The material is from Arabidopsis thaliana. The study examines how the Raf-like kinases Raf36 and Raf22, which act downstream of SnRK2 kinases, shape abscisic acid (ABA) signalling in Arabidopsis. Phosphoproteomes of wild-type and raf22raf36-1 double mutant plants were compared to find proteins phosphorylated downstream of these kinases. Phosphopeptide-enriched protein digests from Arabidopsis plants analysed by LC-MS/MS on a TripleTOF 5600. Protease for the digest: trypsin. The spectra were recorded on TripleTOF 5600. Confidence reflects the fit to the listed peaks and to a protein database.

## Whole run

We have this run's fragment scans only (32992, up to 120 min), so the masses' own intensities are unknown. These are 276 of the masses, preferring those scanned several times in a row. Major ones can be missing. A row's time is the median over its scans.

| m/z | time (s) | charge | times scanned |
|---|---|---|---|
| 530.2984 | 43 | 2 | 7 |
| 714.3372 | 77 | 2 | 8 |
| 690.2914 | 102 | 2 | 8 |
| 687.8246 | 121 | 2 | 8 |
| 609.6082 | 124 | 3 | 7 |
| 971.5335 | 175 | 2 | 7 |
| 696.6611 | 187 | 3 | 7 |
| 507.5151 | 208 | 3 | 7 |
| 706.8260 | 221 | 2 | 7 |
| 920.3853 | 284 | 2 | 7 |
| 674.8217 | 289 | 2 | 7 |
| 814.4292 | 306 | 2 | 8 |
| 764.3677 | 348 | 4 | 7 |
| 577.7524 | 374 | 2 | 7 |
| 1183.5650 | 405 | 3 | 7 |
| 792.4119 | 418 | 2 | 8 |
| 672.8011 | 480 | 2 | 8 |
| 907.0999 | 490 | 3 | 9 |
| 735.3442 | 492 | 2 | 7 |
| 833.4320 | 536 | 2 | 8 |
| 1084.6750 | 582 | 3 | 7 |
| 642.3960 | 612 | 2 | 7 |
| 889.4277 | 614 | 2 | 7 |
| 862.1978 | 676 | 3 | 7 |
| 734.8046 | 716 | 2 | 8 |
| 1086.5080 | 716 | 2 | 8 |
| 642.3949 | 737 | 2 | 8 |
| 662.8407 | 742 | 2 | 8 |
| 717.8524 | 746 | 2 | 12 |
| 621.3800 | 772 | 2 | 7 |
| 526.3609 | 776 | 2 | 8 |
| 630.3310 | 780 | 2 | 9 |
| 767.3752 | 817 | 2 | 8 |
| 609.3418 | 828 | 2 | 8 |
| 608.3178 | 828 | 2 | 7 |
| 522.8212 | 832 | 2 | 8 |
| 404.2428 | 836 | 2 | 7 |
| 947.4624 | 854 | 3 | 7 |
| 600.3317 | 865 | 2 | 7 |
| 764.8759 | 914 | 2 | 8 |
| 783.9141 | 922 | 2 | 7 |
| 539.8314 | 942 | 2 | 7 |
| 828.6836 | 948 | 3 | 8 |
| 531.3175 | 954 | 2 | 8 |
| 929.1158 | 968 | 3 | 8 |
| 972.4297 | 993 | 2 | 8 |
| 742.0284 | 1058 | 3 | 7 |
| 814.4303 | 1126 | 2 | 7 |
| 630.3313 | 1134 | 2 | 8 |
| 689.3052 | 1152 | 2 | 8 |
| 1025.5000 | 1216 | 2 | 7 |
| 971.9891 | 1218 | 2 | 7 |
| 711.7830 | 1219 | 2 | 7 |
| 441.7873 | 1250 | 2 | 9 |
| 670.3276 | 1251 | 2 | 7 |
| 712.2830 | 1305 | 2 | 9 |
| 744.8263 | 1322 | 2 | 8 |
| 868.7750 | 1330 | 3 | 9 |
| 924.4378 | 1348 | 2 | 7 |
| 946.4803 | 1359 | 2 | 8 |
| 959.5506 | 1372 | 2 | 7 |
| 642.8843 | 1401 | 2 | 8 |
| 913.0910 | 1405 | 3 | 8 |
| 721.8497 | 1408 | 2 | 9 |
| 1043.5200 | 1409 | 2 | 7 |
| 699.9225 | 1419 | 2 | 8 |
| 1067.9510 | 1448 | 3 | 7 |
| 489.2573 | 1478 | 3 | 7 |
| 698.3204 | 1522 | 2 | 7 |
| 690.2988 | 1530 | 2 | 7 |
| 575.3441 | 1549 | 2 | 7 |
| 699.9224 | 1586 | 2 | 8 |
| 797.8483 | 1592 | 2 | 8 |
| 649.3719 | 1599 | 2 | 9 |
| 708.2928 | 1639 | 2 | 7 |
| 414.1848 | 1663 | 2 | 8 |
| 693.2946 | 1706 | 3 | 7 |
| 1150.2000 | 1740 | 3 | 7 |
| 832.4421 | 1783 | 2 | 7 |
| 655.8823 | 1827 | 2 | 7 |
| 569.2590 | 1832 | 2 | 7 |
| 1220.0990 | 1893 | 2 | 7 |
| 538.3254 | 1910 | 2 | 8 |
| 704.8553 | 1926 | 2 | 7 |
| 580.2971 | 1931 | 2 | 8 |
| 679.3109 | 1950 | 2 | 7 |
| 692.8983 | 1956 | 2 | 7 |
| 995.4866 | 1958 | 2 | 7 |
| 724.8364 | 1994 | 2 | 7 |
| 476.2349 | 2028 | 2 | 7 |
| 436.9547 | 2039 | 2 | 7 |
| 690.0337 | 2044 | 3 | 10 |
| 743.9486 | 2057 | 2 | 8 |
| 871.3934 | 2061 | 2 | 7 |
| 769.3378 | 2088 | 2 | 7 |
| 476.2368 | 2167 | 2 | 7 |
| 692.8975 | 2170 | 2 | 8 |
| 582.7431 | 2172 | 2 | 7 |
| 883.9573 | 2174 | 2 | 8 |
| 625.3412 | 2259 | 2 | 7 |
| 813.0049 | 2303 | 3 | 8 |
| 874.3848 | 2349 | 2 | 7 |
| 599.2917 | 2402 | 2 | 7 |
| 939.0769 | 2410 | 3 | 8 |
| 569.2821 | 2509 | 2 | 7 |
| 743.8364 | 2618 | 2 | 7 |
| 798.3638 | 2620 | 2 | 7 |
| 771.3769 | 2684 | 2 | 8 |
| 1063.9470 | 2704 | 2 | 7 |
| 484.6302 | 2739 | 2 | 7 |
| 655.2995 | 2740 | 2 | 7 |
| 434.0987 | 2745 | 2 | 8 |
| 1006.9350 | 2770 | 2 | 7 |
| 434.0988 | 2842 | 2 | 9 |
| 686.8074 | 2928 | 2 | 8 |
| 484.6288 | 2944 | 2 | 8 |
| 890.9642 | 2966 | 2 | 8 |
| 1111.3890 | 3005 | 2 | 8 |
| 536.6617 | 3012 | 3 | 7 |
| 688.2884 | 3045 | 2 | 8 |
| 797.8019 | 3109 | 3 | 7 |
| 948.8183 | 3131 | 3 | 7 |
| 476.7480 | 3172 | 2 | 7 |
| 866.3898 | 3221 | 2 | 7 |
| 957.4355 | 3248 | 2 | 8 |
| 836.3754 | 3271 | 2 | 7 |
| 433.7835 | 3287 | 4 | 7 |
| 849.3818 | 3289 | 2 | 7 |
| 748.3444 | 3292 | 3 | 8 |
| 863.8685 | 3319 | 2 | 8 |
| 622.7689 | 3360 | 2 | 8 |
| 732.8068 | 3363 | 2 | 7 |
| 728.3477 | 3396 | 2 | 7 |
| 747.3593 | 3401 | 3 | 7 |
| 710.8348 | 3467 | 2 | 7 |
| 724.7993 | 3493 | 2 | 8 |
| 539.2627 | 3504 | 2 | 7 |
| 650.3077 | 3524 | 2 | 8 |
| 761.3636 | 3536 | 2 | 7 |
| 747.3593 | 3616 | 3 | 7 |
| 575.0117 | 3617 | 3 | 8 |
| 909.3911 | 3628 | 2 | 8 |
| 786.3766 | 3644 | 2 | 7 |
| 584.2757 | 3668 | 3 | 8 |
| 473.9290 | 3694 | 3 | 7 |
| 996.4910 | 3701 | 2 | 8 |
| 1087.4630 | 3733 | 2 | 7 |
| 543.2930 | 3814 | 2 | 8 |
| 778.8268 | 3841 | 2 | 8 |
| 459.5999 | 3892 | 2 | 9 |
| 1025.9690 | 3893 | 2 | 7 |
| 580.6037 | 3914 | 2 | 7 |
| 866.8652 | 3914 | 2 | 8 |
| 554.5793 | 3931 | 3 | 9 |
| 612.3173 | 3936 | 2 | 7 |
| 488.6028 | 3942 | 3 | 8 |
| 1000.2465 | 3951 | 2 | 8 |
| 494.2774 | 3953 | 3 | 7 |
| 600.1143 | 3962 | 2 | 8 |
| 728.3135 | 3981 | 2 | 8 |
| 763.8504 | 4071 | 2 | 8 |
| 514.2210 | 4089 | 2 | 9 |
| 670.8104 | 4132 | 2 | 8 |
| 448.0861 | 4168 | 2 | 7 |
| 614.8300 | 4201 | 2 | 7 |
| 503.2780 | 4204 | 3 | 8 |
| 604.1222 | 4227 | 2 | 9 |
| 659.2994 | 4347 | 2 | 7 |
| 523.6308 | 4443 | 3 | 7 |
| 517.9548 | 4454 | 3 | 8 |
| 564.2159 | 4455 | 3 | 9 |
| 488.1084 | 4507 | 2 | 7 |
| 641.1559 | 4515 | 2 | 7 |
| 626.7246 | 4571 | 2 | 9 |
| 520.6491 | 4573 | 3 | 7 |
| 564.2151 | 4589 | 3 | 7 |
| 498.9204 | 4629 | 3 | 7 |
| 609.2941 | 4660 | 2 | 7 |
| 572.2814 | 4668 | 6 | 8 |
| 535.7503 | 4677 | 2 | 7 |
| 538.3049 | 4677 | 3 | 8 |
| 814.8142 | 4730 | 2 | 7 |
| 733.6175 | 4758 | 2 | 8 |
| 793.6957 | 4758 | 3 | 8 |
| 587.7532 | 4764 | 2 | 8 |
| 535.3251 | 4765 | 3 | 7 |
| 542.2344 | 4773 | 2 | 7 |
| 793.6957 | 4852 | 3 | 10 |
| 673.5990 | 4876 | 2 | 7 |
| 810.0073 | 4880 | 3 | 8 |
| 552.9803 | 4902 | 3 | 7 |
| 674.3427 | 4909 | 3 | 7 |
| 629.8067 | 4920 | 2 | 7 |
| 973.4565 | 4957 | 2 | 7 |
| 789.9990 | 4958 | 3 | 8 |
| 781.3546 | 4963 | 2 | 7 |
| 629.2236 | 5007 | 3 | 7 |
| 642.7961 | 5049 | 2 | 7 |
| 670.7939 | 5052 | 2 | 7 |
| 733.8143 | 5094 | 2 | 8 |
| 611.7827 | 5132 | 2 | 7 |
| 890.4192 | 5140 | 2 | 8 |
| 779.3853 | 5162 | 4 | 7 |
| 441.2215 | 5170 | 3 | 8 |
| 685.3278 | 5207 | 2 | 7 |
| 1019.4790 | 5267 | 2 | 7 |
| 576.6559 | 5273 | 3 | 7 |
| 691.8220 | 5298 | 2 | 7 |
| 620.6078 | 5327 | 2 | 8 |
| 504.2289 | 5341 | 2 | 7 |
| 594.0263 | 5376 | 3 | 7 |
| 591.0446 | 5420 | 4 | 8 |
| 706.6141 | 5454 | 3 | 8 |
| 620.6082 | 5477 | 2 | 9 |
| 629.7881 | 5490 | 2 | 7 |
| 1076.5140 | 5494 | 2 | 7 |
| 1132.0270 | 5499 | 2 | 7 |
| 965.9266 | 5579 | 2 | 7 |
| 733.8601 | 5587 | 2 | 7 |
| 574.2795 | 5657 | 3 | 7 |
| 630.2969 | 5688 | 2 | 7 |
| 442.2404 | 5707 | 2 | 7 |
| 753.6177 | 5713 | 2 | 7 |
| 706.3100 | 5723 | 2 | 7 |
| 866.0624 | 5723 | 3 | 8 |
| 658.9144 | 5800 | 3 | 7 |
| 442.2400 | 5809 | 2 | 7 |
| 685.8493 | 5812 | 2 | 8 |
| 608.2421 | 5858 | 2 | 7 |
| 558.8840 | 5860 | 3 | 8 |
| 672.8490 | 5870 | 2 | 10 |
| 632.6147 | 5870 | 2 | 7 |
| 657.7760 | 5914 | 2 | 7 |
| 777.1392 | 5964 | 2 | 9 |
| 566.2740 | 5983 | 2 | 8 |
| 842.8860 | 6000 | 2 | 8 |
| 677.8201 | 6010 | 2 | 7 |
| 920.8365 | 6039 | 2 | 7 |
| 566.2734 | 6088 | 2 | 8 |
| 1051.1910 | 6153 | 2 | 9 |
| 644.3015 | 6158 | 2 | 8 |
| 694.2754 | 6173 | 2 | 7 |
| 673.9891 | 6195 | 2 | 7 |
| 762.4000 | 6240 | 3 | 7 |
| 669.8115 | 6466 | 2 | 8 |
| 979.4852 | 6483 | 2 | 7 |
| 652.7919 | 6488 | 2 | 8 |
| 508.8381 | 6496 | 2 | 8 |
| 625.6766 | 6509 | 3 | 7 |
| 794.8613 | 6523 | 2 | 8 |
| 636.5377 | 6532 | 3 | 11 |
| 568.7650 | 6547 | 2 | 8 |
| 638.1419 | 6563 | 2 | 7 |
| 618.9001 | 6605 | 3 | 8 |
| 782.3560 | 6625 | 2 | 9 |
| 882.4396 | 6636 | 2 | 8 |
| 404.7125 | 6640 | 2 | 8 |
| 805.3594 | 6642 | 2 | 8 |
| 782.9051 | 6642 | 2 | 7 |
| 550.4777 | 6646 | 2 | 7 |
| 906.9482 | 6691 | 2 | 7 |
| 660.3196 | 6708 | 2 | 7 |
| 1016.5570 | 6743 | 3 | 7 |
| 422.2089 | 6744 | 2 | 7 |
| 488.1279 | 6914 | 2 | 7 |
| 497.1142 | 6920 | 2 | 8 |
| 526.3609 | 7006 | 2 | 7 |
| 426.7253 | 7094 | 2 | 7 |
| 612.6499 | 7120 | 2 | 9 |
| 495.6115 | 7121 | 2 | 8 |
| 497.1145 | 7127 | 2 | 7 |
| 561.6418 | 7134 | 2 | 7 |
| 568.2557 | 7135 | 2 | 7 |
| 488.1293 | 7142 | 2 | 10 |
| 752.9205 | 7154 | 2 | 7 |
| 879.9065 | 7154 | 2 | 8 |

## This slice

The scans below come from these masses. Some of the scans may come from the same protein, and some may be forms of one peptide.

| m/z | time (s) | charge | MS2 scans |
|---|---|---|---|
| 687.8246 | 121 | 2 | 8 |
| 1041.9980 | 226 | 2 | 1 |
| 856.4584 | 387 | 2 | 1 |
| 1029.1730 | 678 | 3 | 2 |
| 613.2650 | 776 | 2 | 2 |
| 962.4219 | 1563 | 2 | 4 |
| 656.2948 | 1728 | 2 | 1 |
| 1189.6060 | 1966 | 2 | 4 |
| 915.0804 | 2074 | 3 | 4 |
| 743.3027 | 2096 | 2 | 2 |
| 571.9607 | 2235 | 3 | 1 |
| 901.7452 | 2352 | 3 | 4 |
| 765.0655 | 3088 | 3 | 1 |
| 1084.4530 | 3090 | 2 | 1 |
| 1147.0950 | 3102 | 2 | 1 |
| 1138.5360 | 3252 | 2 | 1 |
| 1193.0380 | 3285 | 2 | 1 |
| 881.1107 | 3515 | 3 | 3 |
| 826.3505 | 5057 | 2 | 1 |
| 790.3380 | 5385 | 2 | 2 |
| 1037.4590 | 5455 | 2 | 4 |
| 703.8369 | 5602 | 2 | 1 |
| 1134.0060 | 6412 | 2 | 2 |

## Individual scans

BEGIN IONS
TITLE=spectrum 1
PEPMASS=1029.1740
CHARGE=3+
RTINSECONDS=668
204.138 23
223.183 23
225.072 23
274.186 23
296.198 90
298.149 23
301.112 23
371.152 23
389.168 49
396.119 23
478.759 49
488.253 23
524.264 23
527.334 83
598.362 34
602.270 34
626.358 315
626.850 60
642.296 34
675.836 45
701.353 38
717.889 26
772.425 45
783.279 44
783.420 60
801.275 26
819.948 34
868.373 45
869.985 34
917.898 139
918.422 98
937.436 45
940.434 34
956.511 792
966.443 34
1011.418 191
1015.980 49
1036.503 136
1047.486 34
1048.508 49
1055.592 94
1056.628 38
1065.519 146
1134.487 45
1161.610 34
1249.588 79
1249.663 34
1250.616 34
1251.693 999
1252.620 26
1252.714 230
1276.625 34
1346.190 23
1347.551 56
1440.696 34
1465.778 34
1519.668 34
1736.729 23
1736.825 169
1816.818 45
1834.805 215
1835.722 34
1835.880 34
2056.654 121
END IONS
Candidate: DLS[Phospho]PPSTADAVNVTATDVPVVPSSSAPGVVR
Estimated confidence: highly likely, 85%
Annotation:
274.19	y2+
527.33	y5+
598.36	y6+
772.43	y8+
956.51	y10+
478.76	y10++
1055.59	y11+
1251.69	y13+
626.36	y13++
1465.78	y15+
869.99	y18++
396.12	b3+
1134.49	b11+
1519.67	b15+
1834.81	b18+
937.44	b10-H3PO4+
1036.50	b11-H3PO4+
1249.59	b13-H3PO4+
1736.83	b18-H3PO4+
1816.82	b18-H2O+
296.20	internal-VPV
389.17	internal-TATD

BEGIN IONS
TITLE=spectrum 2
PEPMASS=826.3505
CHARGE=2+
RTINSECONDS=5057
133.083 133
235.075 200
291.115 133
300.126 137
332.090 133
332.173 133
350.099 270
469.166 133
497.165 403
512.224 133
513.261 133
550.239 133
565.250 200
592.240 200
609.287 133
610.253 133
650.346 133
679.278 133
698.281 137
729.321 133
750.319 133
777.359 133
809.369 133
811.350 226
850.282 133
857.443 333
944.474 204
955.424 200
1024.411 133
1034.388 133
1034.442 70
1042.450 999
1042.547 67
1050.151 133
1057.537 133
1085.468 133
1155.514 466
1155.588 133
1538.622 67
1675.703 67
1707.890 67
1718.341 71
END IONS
Candidate: M[Oxidation]SDFLSGSLSAES[Phospho]PK
Estimated confidence: highly likely, 95%
Annotation:
698.28	y6+
811.35	y7+
955.42	y9+
1042.45	y10+
1155.51	y11+
235.08	b2+
350.10	b3+
497.17	b4+
610.25	b5+
513.26	y5-H3PO4+
857.44	y9-H3PO4+
944.47	y10-H3PO4+
1057.54	y11-H3PO4+
332.09	b3-H2O+
592.24	b5-H2O+
679.28	b6-H2O+
777.36	precursor-H3PO4++

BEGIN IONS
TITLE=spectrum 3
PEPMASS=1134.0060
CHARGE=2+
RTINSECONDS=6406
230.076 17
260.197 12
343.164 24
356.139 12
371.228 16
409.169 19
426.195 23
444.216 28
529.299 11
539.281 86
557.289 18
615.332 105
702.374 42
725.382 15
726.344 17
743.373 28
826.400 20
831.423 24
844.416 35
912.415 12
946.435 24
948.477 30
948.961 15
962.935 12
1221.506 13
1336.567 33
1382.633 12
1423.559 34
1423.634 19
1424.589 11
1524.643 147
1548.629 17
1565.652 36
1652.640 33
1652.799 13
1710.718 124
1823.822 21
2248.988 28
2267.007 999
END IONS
Candidate: DNLTLWTSDM[Oxidation]QDESPEEIK
Estimated confidence: almost certain, 99%
Annotation:
260.20	y2+
615.33	y5+
702.37	y6+
831.42	y7+
946.44	y8+
1336.57	y11+
1524.64	y13+
1710.72	y14+
1823.82	y15+
912.42	y15++
962.94	y16++
230.08	b2+
343.16	b3+
444.22	b4+
557.29	b5+
743.37	b6+
844.42	b7+
1565.65	b13+
371.23	y3-H2O+
426.20	b4-H2O+
539.28	b5-H2O+
726.34	b6-NH3+
826.40	b7-H2O+
1548.63	b13-NH3+
529.30	a5+
2267.01	precursor+

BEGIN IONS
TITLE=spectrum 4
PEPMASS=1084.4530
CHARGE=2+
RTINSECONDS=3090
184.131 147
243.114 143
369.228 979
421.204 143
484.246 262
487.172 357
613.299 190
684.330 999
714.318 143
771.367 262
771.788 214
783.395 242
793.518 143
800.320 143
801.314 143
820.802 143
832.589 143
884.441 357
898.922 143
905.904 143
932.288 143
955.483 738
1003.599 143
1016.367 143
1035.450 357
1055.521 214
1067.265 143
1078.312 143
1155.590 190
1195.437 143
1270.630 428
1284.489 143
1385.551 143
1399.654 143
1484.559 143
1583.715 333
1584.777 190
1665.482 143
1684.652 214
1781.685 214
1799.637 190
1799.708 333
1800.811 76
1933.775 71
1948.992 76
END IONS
Candidate: SESNS[Phospho]PSEDTVATVAEDPPR
Estimated confidence: more likely than not, 65%
Lower-ranked matches: S[Phospho]ESNSPSEDTVATVAEDPPR [less likely, 25%]
Too few site-determining ions to place the modification firmly.
Annotation (first sequence):
369.23	y3+
484.25	y4+
613.30	y5+
684.33	y6+
783.40	y7+
884.44	y8+
955.48	y9+
1155.59	y11+
1270.63	y12+
1399.65	y13+
1484.56	b14+
1684.65	b16+
1799.71	b17+
487.17	b5-H3PO4+
800.32	b8-H3PO4+
1016.37	b10-H3PO4+
1195.44	b11-H2O+
1781.69	b17-H2O+
1035.45	precursor-H3PO4++

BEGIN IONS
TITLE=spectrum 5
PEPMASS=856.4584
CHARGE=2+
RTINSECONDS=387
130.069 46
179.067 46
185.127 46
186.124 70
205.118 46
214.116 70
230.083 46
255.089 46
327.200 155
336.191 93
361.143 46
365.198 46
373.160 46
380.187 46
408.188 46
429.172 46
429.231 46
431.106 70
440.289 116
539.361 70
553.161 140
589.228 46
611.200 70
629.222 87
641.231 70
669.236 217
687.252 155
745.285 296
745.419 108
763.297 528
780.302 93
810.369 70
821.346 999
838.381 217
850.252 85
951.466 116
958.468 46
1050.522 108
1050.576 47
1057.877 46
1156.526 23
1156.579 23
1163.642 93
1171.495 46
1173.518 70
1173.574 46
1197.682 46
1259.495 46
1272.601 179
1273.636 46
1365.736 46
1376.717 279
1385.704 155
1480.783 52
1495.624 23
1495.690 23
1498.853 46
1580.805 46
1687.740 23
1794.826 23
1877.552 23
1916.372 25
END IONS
Candidate: NVLIVNTNSGGHAVIGF
Estimated confidence: more likely than not, 80%
Annotation:
336.19	y3+
958.47	y10+
1173.57	y12+
1385.70	y14+
214.12	b2+
327.20	b3+
440.29	b4+
539.36	b5+
1376.72	b14+
745.42	b15++
1156.53	y12-NH3+
1480.78	y15-H2O+
1580.81	y16-NH3+
186.12	a2+

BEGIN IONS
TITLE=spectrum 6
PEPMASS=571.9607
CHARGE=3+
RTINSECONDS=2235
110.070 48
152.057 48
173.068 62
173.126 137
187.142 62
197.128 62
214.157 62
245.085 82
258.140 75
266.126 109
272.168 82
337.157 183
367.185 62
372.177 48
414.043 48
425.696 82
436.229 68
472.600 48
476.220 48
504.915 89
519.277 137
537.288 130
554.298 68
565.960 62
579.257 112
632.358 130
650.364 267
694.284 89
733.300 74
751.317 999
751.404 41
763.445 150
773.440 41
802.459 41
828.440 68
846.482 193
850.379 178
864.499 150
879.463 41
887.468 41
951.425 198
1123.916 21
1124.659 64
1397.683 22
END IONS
Candidate: AGHAVTILTVGDESSEK
Estimated confidence: almost certain, 99%
Annotation:
579.26	y5+
694.28	y6+
751.32	y7+
850.38	y8+
425.70	y8++
951.43	y9+
476.22	y9++
266.13	b3+
337.16	b4+
436.23	b5+
537.29	b6+
650.36	b7+
763.45	b8+
864.50	b9+
258.14	y2-H2O+
733.30	y7-H2O+
519.28	b6-H2O+
632.36	b7-H2O+
846.48	b9-H2O+
565.96	precursor-H2O+++
110.07	immonium H

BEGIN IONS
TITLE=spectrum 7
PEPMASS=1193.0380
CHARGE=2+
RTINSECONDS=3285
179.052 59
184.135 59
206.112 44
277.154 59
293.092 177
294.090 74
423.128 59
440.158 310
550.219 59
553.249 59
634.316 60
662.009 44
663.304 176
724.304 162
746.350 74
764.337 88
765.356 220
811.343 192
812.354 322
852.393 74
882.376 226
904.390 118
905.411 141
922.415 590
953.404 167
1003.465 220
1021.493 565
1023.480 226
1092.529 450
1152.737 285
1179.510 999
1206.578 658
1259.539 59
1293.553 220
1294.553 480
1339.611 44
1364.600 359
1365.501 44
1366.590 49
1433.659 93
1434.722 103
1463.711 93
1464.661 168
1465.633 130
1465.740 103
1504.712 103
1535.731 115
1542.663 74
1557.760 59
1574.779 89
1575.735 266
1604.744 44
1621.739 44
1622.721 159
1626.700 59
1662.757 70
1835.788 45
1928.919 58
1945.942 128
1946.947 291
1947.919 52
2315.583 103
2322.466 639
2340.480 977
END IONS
Candidate: DLSSM[Oxidation]LTSAVANPEAASGNIFNC[Carbamidomethyl]
Estimated confidence: almost certain, 99%
Annotation:
179.05	y1+
293.09	y2+
440.16	y3+
553.25	y4+
724.30	y6+
811.34	y7+
882.38	y8+
953.40	y9+
1179.51	y11+
1293.55	y12+
1364.60	y13+
1621.74	y16+
550.22	b5+
663.30	b6+
764.34	b7+
922.42	b9+
1021.49	b10+
1092.53	b11+
1206.58	b12+
1945.94	b20+
423.13	y3-NH3+
746.35	b7-H2O+
904.39	b9-H2O+
1003.47	b10-H2O+
1928.92	b20-NH3+
1946.95	b20+ iso1

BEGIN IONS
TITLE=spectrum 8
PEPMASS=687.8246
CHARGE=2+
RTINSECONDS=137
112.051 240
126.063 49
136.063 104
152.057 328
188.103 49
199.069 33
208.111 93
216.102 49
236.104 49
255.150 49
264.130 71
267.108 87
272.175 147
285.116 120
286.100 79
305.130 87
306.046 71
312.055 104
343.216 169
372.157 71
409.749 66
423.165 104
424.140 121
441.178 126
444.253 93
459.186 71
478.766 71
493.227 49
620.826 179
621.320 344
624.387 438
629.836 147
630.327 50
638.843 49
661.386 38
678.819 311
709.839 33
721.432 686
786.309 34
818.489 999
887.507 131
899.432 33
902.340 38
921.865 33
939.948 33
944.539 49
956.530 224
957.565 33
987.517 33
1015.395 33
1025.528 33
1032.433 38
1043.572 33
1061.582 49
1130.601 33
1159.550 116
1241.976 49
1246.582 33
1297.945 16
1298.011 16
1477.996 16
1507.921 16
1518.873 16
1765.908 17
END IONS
Candidate: QSSSS[Phospho]PPPALAPR
Estimated confidence: almost certain, 98%
Annotation:
272.18	y2+
624.39	y6+
721.43	y7+
818.49	y8+
409.75	y8++
1159.55	y11+
1246.58	y12+
216.10	b2+
1032.43	b10+
255.15	y2-NH3+
887.51	y9-H3PO4+
444.25	y9-H3PO4++
1061.58	y11-H3PO4+
199.07	b2-NH3+
285.12	b3-H2O+
286.10	b3-NH3+
372.16	b4-H2O+
459.19	b5-H3PO4+
902.34	b9-NH3+
1015.40	b10-NH3+
188.10	a2+
638.84	precursor-H3PO4++
678.82	precursor-H2O++

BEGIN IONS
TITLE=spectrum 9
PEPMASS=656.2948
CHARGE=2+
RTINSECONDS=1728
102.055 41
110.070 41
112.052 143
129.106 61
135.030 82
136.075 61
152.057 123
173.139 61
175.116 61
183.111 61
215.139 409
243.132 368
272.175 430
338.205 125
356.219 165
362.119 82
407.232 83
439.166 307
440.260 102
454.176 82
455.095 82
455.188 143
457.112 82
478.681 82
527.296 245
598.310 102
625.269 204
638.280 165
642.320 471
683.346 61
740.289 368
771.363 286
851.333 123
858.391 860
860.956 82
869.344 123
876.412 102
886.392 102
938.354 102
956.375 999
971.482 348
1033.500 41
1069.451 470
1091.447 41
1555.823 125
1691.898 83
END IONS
Candidate: ELISEDSVS[Phospho]PR
Estimated confidence: almost certain, 99%
Annotation:
175.12	y1+
272.18	y2+
439.17	y3+
625.27	y5+
740.29	y6+
869.34	y7+
956.38	y8+
478.68	y8++
1069.45	y9+
243.13	b2+
356.22	b3+
440.26	y4-H3PO4+
527.30	y5-H3PO4+
642.32	y6-H3PO4+
771.36	y7-H3PO4+
851.33	y7-H2O+
858.39	y8-H3PO4+
938.35	y8-H2O+
971.48	y9-H3PO4+
338.21	b3-H2O+
102.06	a1+
215.14	a2+

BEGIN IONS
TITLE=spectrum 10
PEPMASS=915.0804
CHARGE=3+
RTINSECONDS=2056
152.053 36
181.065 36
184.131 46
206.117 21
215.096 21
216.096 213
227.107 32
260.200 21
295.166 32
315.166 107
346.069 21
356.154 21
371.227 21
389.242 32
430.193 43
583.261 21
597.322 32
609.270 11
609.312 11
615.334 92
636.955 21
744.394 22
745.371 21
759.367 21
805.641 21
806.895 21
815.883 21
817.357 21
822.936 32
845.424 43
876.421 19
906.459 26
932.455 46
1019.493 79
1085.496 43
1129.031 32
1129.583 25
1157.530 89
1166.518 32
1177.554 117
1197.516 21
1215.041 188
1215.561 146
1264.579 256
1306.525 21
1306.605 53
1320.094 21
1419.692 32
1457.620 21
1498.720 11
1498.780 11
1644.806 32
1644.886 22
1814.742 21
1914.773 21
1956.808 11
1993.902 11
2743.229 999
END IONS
Candidate: SQVDGSTEQS[Phospho]PKLESASSTEPEELK
Estimated confidence: highly likely, 85%
Lower-ranked matches: SQVDGST[Phospho]EQSPKLESASSTEPEELK [less likely, 10%]
Too few site-determining ions to place the modification firmly.
Annotation (first sequence):
260.20	y2+
389.24	y3+
615.33	y5+
845.42	y7+
932.46	y8+
1019.49	y9+
1177.55	y11+
1306.61	y12+
1419.69	y13+
1644.81	y15+
822.94	y15++
1085.50	y19++
1129.03	y20++
1157.53	y21++
1215.04	y22++
1264.58	y23++
216.10	b2+
315.17	b3+
430.19	b4+
371.23	y3-H2O+
597.32	y5-H2O+
1215.56	y23-H3PO4++
1320.09	y24-NH3++
1306.53	b12-H2O+
2743.23	precursor+

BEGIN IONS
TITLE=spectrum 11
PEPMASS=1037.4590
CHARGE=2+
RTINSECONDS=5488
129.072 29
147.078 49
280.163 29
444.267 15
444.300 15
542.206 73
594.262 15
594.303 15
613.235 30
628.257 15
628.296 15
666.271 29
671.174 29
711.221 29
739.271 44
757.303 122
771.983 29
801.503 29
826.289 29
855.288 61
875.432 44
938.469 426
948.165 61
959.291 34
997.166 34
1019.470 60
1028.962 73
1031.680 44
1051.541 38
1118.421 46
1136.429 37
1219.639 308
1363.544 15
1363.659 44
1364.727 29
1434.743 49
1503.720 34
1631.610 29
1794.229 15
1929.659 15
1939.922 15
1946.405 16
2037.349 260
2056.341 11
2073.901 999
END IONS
Candidate: DDES[Phospho]LAGSPALPSYM[Oxidation]VPTK
Estimated confidence: highly likely, 90%
Annotation:
938.47	y8+
1051.54	y9+
1219.64	y11+
1434.74	y14+
711.22	b6+
855.29	b8+
1136.43	b11+
542.21	b5-H3PO4+
613.24	b6-H3PO4+
757.30	b8-H3PO4+
1118.42	b11-H2O+
1028.96	precursor-NH3++
2073.90	precursor+
594.26	internal-PSYM[Oxidation]V

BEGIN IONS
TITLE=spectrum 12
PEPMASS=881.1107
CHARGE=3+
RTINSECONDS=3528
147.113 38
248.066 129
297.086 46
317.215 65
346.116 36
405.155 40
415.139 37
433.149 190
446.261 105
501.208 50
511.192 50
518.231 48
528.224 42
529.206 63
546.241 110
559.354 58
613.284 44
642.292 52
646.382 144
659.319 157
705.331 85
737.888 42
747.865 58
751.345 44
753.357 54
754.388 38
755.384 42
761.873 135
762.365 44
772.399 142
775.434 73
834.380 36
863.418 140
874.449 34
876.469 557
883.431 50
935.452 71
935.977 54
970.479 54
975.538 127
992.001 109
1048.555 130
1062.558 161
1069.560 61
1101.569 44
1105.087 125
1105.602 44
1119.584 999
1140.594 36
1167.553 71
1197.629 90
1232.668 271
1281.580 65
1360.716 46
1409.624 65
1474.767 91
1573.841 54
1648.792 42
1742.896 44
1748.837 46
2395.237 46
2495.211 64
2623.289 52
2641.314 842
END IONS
Candidate: KANAFQVS[Phospho]QLNLQEKESSLVEAK
Estimated confidence: about even, 50%
Lower-ranked matches: KANAFQVS[Phospho]QNLLQEKESSLVEAK [less likely, 15%]; KANAFQVS[Phospho]QNLQLEKESSLVEAK [less likely, 5%]
The order of two neighbouring residues is in doubt.
Annotation (first sequence):
147.11	y1+
446.26	y4+
559.35	y5+
646.38	y6+
1119.58	y10+
1360.72	y12+
1474.77	y13+
737.89	y13++
1167.55	b10+
1281.58	b11+
761.87	b13++
2495.21	b22+
1101.57	y10-H2O+
1069.56	b10-H3PO4+
753.36	b13-NH3++
2641.31	precursor+

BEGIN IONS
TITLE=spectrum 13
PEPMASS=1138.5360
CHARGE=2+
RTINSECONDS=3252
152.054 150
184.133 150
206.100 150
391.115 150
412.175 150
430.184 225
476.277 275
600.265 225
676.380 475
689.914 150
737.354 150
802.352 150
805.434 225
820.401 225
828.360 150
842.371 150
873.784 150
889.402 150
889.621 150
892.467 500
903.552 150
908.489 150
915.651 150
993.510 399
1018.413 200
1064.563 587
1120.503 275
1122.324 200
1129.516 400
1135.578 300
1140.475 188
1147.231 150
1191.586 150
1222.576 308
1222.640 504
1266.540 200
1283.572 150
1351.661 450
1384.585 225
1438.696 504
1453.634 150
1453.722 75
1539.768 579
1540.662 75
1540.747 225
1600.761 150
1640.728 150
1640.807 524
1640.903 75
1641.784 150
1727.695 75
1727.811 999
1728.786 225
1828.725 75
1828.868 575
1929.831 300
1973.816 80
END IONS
Candidate: SSSSVTSTTSESAATSESIESLK
Estimated confidence: almost certain, 99%
Annotation:
476.28	y4+
676.38	y6+
805.43	y7+
892.47	y8+
993.51	y9+
1064.56	y10+
1135.58	y11+
1222.64	y12+
1351.66	y13+
1438.70	y14+
1539.77	y15+
1640.81	y16+
1727.81	y17+
1828.87	y18+
1283.57	b14+
1384.59	b15+
1929.83	b20+
1453.63	b16-H2O+
1129.52	precursor-H2O++

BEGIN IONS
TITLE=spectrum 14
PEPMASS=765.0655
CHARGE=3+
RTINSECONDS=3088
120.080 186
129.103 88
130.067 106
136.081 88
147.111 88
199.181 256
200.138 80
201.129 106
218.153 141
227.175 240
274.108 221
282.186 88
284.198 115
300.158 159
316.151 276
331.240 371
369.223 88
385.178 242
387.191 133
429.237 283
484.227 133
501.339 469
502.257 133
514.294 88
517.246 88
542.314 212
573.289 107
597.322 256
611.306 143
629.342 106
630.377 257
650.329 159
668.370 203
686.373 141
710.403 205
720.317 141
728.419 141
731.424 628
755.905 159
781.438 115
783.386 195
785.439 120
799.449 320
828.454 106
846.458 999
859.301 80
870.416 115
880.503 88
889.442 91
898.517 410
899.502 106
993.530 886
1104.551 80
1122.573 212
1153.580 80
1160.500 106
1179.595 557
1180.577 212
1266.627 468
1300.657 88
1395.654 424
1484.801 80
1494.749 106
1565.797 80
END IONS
Candidate: IISDISVAVESGEFDTEGLLAK
Estimated confidence: almost certain, 99%
Annotation:
147.11	y1+
218.15	y2+
331.24	y3+
501.34	y5+
630.38	y6+
731.42	y7+
846.46	y8+
993.53	y9+
1122.57	y10+
1179.60	y11+
1266.63	y12+
1395.65	y13+
1494.75	y14+
1565.80	y15+
783.39	y15++
227.18	b2+
429.24	b4+
542.31	b5+
629.34	b6+
728.42	b7+
799.45	b8+
898.52	b9+
1300.66	b13+
129.10	y1-H2O+
200.14	y2-H2O+
828.45	y8-H2O+
1104.55	y10-H2O+
710.40	b7-H2O+
781.44	b8-H2O+
880.50	b9-H2O+
199.18	a2+
284.20	internal-GLL
300.16	internal-AVE
316.15	internal-ISD
120.08	immonium F

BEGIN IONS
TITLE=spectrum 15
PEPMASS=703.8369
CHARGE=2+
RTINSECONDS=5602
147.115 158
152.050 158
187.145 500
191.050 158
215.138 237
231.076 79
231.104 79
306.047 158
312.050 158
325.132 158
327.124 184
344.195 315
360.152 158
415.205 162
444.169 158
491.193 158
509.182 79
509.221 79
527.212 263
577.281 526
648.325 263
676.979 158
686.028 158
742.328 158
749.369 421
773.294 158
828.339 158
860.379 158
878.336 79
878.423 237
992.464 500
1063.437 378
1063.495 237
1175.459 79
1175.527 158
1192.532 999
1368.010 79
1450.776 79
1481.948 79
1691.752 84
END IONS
Candidate: TIEANETATEEAK
Estimated confidence: almost certain, 99%
Annotation:
147.12	y1+
577.28	y5+
648.33	y6+
749.37	y7+
878.42	y8+
992.46	y9+
1063.50	y10+
1192.53	y11+
215.14	b2+
1175.53	y11-NH3+
742.33	b7-NH3+
187.15	a2+

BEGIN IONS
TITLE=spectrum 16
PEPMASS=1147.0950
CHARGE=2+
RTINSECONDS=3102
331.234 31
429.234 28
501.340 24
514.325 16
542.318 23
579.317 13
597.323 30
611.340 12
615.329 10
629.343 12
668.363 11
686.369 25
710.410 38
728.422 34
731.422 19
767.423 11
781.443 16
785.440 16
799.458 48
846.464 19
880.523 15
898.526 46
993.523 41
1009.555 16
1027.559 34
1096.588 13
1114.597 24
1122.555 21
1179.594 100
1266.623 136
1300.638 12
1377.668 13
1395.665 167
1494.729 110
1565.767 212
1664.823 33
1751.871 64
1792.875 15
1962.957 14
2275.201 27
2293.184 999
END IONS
The same neutral mass as scan 14, in a different charge state and at about the same time. Recurring here: scan 14's y8+, y9+, y10+, y11+, y12+, y13+, y14+ and y15+.
Candidate: IISDISVAVESGEFDTEGLLAK
Estimated confidence: almost certain, 99%
Annotation:
331.23	y3+
501.34	y5+
731.42	y7+
846.46	y8+
993.52	y9+
1122.56	y10+
1179.59	y11+
1266.62	y12+
1395.67	y13+
1494.73	y14+
1565.77	y15+
1664.82	y16+
1751.87	y17+
429.23	b4+
542.32	b5+
629.34	b6+
728.42	b7+
799.46	b8+
898.53	b9+
1027.56	b10+
1114.60	b11+
1792.88	b17+
1962.96	b19+
1377.67	y13-H2O+
611.34	b6-H2O+
710.41	b7-H2O+
781.44	b8-H2O+
880.52	b9-H2O+
1009.56	b10-H2O+
1096.59	b11-H2O+
514.33	a5+
2293.18	precursor+

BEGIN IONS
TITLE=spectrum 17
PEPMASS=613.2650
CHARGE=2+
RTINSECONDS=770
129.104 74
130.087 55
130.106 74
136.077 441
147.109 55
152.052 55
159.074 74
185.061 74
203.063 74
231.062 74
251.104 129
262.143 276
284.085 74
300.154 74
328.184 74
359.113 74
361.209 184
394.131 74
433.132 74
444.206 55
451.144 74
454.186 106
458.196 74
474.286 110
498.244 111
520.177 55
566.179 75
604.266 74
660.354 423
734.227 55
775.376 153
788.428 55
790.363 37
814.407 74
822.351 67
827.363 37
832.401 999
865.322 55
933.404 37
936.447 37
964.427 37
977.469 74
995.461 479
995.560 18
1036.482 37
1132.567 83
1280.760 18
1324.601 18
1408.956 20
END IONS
Candidate: DDYGDGELVDK
Estimated confidence: almost certain, 99%
Annotation:
262.14	y2+
361.21	y3+
474.29	y4+
660.35	y6+
775.38	y7+
832.40	y8+
995.46	y9+
498.24	y9++
231.06	b2+
394.13	b3+
451.14	b4+
566.18	b5+
865.32	b8+
130.09	y1-NH3+
814.41	y8-H2O+
977.47	y9-H2O+
433.13	b4-H2O+
734.23	b7-H2O+
203.06	a2+
604.27	precursor-H2O++
300.15	internal-GEL
328.18	internal-LVD
136.08	immonium Y

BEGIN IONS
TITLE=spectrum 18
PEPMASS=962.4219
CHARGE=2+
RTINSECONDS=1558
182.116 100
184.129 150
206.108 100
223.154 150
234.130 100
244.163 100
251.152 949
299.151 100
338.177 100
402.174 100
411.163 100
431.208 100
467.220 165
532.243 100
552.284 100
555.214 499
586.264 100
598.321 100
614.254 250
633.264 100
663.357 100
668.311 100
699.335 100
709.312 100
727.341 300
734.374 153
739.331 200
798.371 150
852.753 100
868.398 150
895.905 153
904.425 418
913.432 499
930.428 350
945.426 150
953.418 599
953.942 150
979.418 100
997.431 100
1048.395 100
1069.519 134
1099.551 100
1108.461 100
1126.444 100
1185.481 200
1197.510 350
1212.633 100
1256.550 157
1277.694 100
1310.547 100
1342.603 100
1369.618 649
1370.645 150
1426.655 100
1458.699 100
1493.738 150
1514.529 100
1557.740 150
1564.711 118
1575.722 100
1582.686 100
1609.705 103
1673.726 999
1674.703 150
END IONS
Candidate: LHSEM[Oxidation]IAEEEAIGSS[Phospho]PK
Estimated confidence: highly likely, 95%
Annotation:
244.16	y2+
411.16	y3+
555.21	y5+
668.31	y6+
739.33	y7+
868.40	y8+
997.43	y9+
1126.44	y10+
1197.51	y11+
1673.73	y15+
251.15	b2+
338.18	b3+
467.22	b4+
614.25	b5+
727.34	b6+
798.37	b7+
1256.55	b11+
1369.62	b12+
1426.66	b13+
979.42	y9-H2O+
1108.46	y10-H2O+
1212.63	y12-H3PO4+
1575.72	y15-H3PO4+
1582.69	b15-H3PO4+
223.15	a2+
586.26	a5+
913.43	precursor-H3PO4++
953.42	precursor-H2O++

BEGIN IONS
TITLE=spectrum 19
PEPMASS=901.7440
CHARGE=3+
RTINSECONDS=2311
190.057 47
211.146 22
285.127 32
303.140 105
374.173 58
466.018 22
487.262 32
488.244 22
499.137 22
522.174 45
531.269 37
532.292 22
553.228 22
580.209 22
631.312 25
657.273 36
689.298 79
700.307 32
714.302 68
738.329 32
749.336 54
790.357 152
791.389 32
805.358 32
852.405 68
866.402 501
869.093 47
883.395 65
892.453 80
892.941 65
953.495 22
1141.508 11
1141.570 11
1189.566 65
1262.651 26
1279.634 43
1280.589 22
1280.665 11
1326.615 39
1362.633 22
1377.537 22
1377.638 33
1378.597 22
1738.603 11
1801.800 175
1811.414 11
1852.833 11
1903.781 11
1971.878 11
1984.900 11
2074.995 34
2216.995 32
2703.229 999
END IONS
Candidate: [Acetyl]-M[Oxidation]LAIFHEAFAHPPEELNS[Phospho]PASEK
Estimated confidence: highly likely, 85%
Annotation:
531.27	y5+
689.30	y12++
2217.00	y19+
303.14	b2+
374.17	b3+
487.26	b4+
1189.57	b10+
1326.62	b11+
1279.63	y12-H3PO4+
285.13	b2-H2O+
2075.00	b18-H3PO4+
869.09	precursor-H3PO4+++

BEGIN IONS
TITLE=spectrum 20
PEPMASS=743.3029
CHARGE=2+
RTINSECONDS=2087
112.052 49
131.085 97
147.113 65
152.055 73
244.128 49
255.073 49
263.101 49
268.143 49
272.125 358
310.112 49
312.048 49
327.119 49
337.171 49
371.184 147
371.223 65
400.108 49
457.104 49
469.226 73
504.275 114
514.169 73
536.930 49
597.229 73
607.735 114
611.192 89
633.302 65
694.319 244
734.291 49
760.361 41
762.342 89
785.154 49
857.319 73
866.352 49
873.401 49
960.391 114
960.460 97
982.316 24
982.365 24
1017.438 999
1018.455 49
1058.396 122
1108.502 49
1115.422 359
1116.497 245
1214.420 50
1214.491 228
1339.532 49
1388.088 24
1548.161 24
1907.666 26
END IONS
Candidate: DGVVGS[Phospho]EEEDEIK
Estimated confidence: almost certain, 99%
Annotation:
147.11	y1+
504.28	y4+
633.30	y5+
762.34	y6+
1058.40	y8+
1115.42	y9+
1214.49	y10+
607.74	y10++
272.13	b3+
371.22	y3-H2O+
1017.44	y9-H3PO4+
1116.50	y10-H3PO4+
244.13	a3+
694.32	precursor-H3PO4++
734.29	precursor-H2O++

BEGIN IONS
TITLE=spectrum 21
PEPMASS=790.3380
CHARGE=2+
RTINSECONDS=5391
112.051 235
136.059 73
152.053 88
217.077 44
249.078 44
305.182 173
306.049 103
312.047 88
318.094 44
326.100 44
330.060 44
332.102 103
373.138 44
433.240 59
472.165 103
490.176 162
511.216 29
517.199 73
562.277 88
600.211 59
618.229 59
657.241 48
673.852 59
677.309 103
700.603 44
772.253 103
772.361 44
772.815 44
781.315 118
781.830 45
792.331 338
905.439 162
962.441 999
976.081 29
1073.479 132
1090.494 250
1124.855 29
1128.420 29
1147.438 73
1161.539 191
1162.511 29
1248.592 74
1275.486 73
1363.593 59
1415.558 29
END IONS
Candidate: TDDSAQGLDDEQSAK
Estimated confidence: almost certain, 99%
Annotation:
305.18	y3+
433.24	y4+
562.28	y5+
677.31	y6+
792.33	y7+
962.44	y9+
1090.49	y10+
1161.54	y11+
1363.59	y13+
490.18	b5+
618.23	b6+
1147.44	b11+
1275.49	b12+
1073.48	y10-NH3+
472.17	b5-H2O+
657.24	b7-H2O+
1415.56	b14-H2O+
781.83	precursor-NH3++
318.09	internal-DDS

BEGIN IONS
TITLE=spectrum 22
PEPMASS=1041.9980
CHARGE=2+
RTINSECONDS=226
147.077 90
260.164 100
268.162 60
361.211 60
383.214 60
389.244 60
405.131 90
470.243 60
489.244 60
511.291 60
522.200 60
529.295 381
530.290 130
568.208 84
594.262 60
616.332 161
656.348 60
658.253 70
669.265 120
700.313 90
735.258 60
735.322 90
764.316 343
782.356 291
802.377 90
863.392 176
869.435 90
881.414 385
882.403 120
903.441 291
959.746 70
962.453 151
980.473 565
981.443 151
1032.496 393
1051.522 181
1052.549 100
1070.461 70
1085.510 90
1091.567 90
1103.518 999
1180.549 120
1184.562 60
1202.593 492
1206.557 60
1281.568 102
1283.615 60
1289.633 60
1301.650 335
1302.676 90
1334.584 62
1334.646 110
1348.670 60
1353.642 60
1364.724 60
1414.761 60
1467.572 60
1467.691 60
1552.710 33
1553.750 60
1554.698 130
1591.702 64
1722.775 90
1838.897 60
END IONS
Candidate: GAM[Oxidation]EYTIVVAETADSPATLQ
Estimated confidence: almost certain, 99%
Annotation:
147.08	y1+
260.16	y2+
361.21	y3+
529.30	y5+
616.33	y6+
903.44	y9+
1032.50	y10+
1103.52	y11+
1202.59	y12+
1301.65	y13+
1414.76	y14+
568.21	b5+
669.27	b6+
881.41	b8+
980.47	b9+
1051.52	b10+
1180.55	b11+
1467.69	b14+
1554.70	b15+
1722.78	b17+
511.29	y5-H2O+
1085.51	y11-H2O+
1184.56	y12-H2O+
764.32	b7-H2O+
863.39	b8-H2O+
962.45	b9-H2O+
1334.65	b13-H2O+

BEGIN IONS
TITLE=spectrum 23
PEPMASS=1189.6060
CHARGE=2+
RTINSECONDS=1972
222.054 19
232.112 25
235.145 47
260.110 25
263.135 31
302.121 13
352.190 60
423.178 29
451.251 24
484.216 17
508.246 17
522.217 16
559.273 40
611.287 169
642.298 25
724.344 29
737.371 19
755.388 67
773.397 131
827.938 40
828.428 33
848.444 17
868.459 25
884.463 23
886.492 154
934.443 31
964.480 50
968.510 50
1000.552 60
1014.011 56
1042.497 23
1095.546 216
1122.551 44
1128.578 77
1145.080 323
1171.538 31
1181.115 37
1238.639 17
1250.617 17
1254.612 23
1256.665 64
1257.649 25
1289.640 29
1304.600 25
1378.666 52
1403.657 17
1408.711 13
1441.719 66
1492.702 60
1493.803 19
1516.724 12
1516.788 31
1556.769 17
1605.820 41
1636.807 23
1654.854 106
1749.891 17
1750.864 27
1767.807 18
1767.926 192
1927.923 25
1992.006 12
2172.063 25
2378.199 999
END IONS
Candidate: TAVATDTILNQQGQNVIC[Carbamidomethyl]VYVA
Estimated confidence: almost certain, 99%
Annotation:
352.19	y3+
451.25	y4+
611.29	y5+
1122.55	y10+
1250.62	y11+
1378.67	y12+
1492.70	y13+
1605.82	y14+
559.27	b6+
773.40	b8+
886.49	b9+
1128.58	b11+
1256.67	b12+
1441.72	b14+
1654.85	b16+
1767.93	b17+
1927.92	b18+
642.30	b7-H2O+
755.39	b8-H2O+
1238.64	b12-H2O+
1636.81	b16-H2O+
1749.89	b17-H2O+
1750.86	b17-NH3+
2172.06	b20-H2O+
2378.20	precursor+

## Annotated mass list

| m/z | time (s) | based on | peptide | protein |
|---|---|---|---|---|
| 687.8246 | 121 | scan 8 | QSSSS[Phospho]PPPALAPR | IQD2 |
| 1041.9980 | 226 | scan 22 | GAM[Oxidation]EYTIVVAETADSPATLQ | atpA |
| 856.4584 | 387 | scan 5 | NVLIVNTNSGGHAVIGF (uncertain) | CSP41A, if the peptide is right |
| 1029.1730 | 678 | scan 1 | DLS[Phospho]PPSTADAVNVTATDVPVVPSSSAPGVVR | IQD2 |
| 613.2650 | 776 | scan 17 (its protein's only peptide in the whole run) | DDYGDGELVDK | PGD3 (rests on one peptide) |
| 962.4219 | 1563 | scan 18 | LHSEM[Oxidation]IAEEEAIGSS[Phospho]PK | SH3P1 |
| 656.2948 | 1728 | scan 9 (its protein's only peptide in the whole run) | ELISEDSVS[Phospho]PR | RANGAP2 (rests on one peptide) |
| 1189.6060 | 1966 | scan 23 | TAVATDTILNQQGQNVIC[Carbamidomethyl]VYVA | atpA |
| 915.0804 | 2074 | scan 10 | SQVDGSTEQS[Phospho]PKLESASSTEPEELK (site uncertain) | PRP39-1 |
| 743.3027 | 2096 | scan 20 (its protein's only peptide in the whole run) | DGVVGS[Phospho]EEEDEIK | PDP1 (rests on one peptide) |
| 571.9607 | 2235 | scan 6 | AGHAVTILTVGDESSEK | CSP41A |
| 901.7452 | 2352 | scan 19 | [Acetyl]-M[Oxidation]LAIFHEAFAHPPEELNS[Phospho]PASEK | F27G19.50 |
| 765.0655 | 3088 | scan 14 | IISDISVAVESGEFDTEGLLAK | ACR11 |
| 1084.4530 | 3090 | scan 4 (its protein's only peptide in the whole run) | SESNS[Phospho]PSEDTVATVAEDPPR (site uncertain) | Golgin family A protein (A0A5S9XV91) (rests on one peptide) |
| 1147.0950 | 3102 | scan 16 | IISDISVAVESGEFDTEGLLAK | ACR11 |
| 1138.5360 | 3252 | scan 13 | SSSSVTSTTSESAATSESIESLK | NAI2 |
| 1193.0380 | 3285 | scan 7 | DLSSM[Oxidation]LTSAVANPEAASGNIFNC[Carbamidomethyl] | CSP41A |
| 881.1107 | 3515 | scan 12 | KANAFQVS[Phospho]QLNLQEKESSLVEAK (uncertain) | - |
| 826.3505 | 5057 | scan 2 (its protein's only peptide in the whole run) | M[Oxidation]SDFLSGSLSAES[Phospho]PK | AT5g04550/T32M21_140 (Q9LZ71) (rests on one peptide) |
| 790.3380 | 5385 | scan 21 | TDDSAQGLDDEQSAK | NAI2 |
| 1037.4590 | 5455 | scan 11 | DDES[Phospho]LAGSPALPSYM[Oxidation]VPTK | IQD2 |
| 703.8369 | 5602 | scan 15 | TIEANETATEEAK | COR15B |
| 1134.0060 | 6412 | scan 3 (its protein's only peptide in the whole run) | DNLTLWTSDM[Oxidation]QDESPEEIK | GRF4 (rests on one peptide) |

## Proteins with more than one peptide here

- Scans 1, 8 and 11: 3 peptides of Protein IQ-DOMAIN 2 (IQD2, Q93ZH7). These scans cover residues 45-57, 71-101 and 378-396 of its 461 residues.
- Scans 6 and 7: 2 peptides of Chloroplast stem-loop binding protein of 41 kDa a, chloroplastic (CSP41A, Q9LYA9). These scans cover residues 106-122 and 278-300 of its 406 residues. Scan 5 may belong here too.
- Scans 13 and 21: 2 peptides of TSA1-like protein (NAI2, Q9LSB4). These scans cover residues 171-185 and 569-591 of its 772 residues.
- Scans 22 and 23: 2 peptides of ATP synthase subunit alpha, chloroplastic (atpA, P56757). These scans cover residues 177-198 and 217-236 of its 507 residues.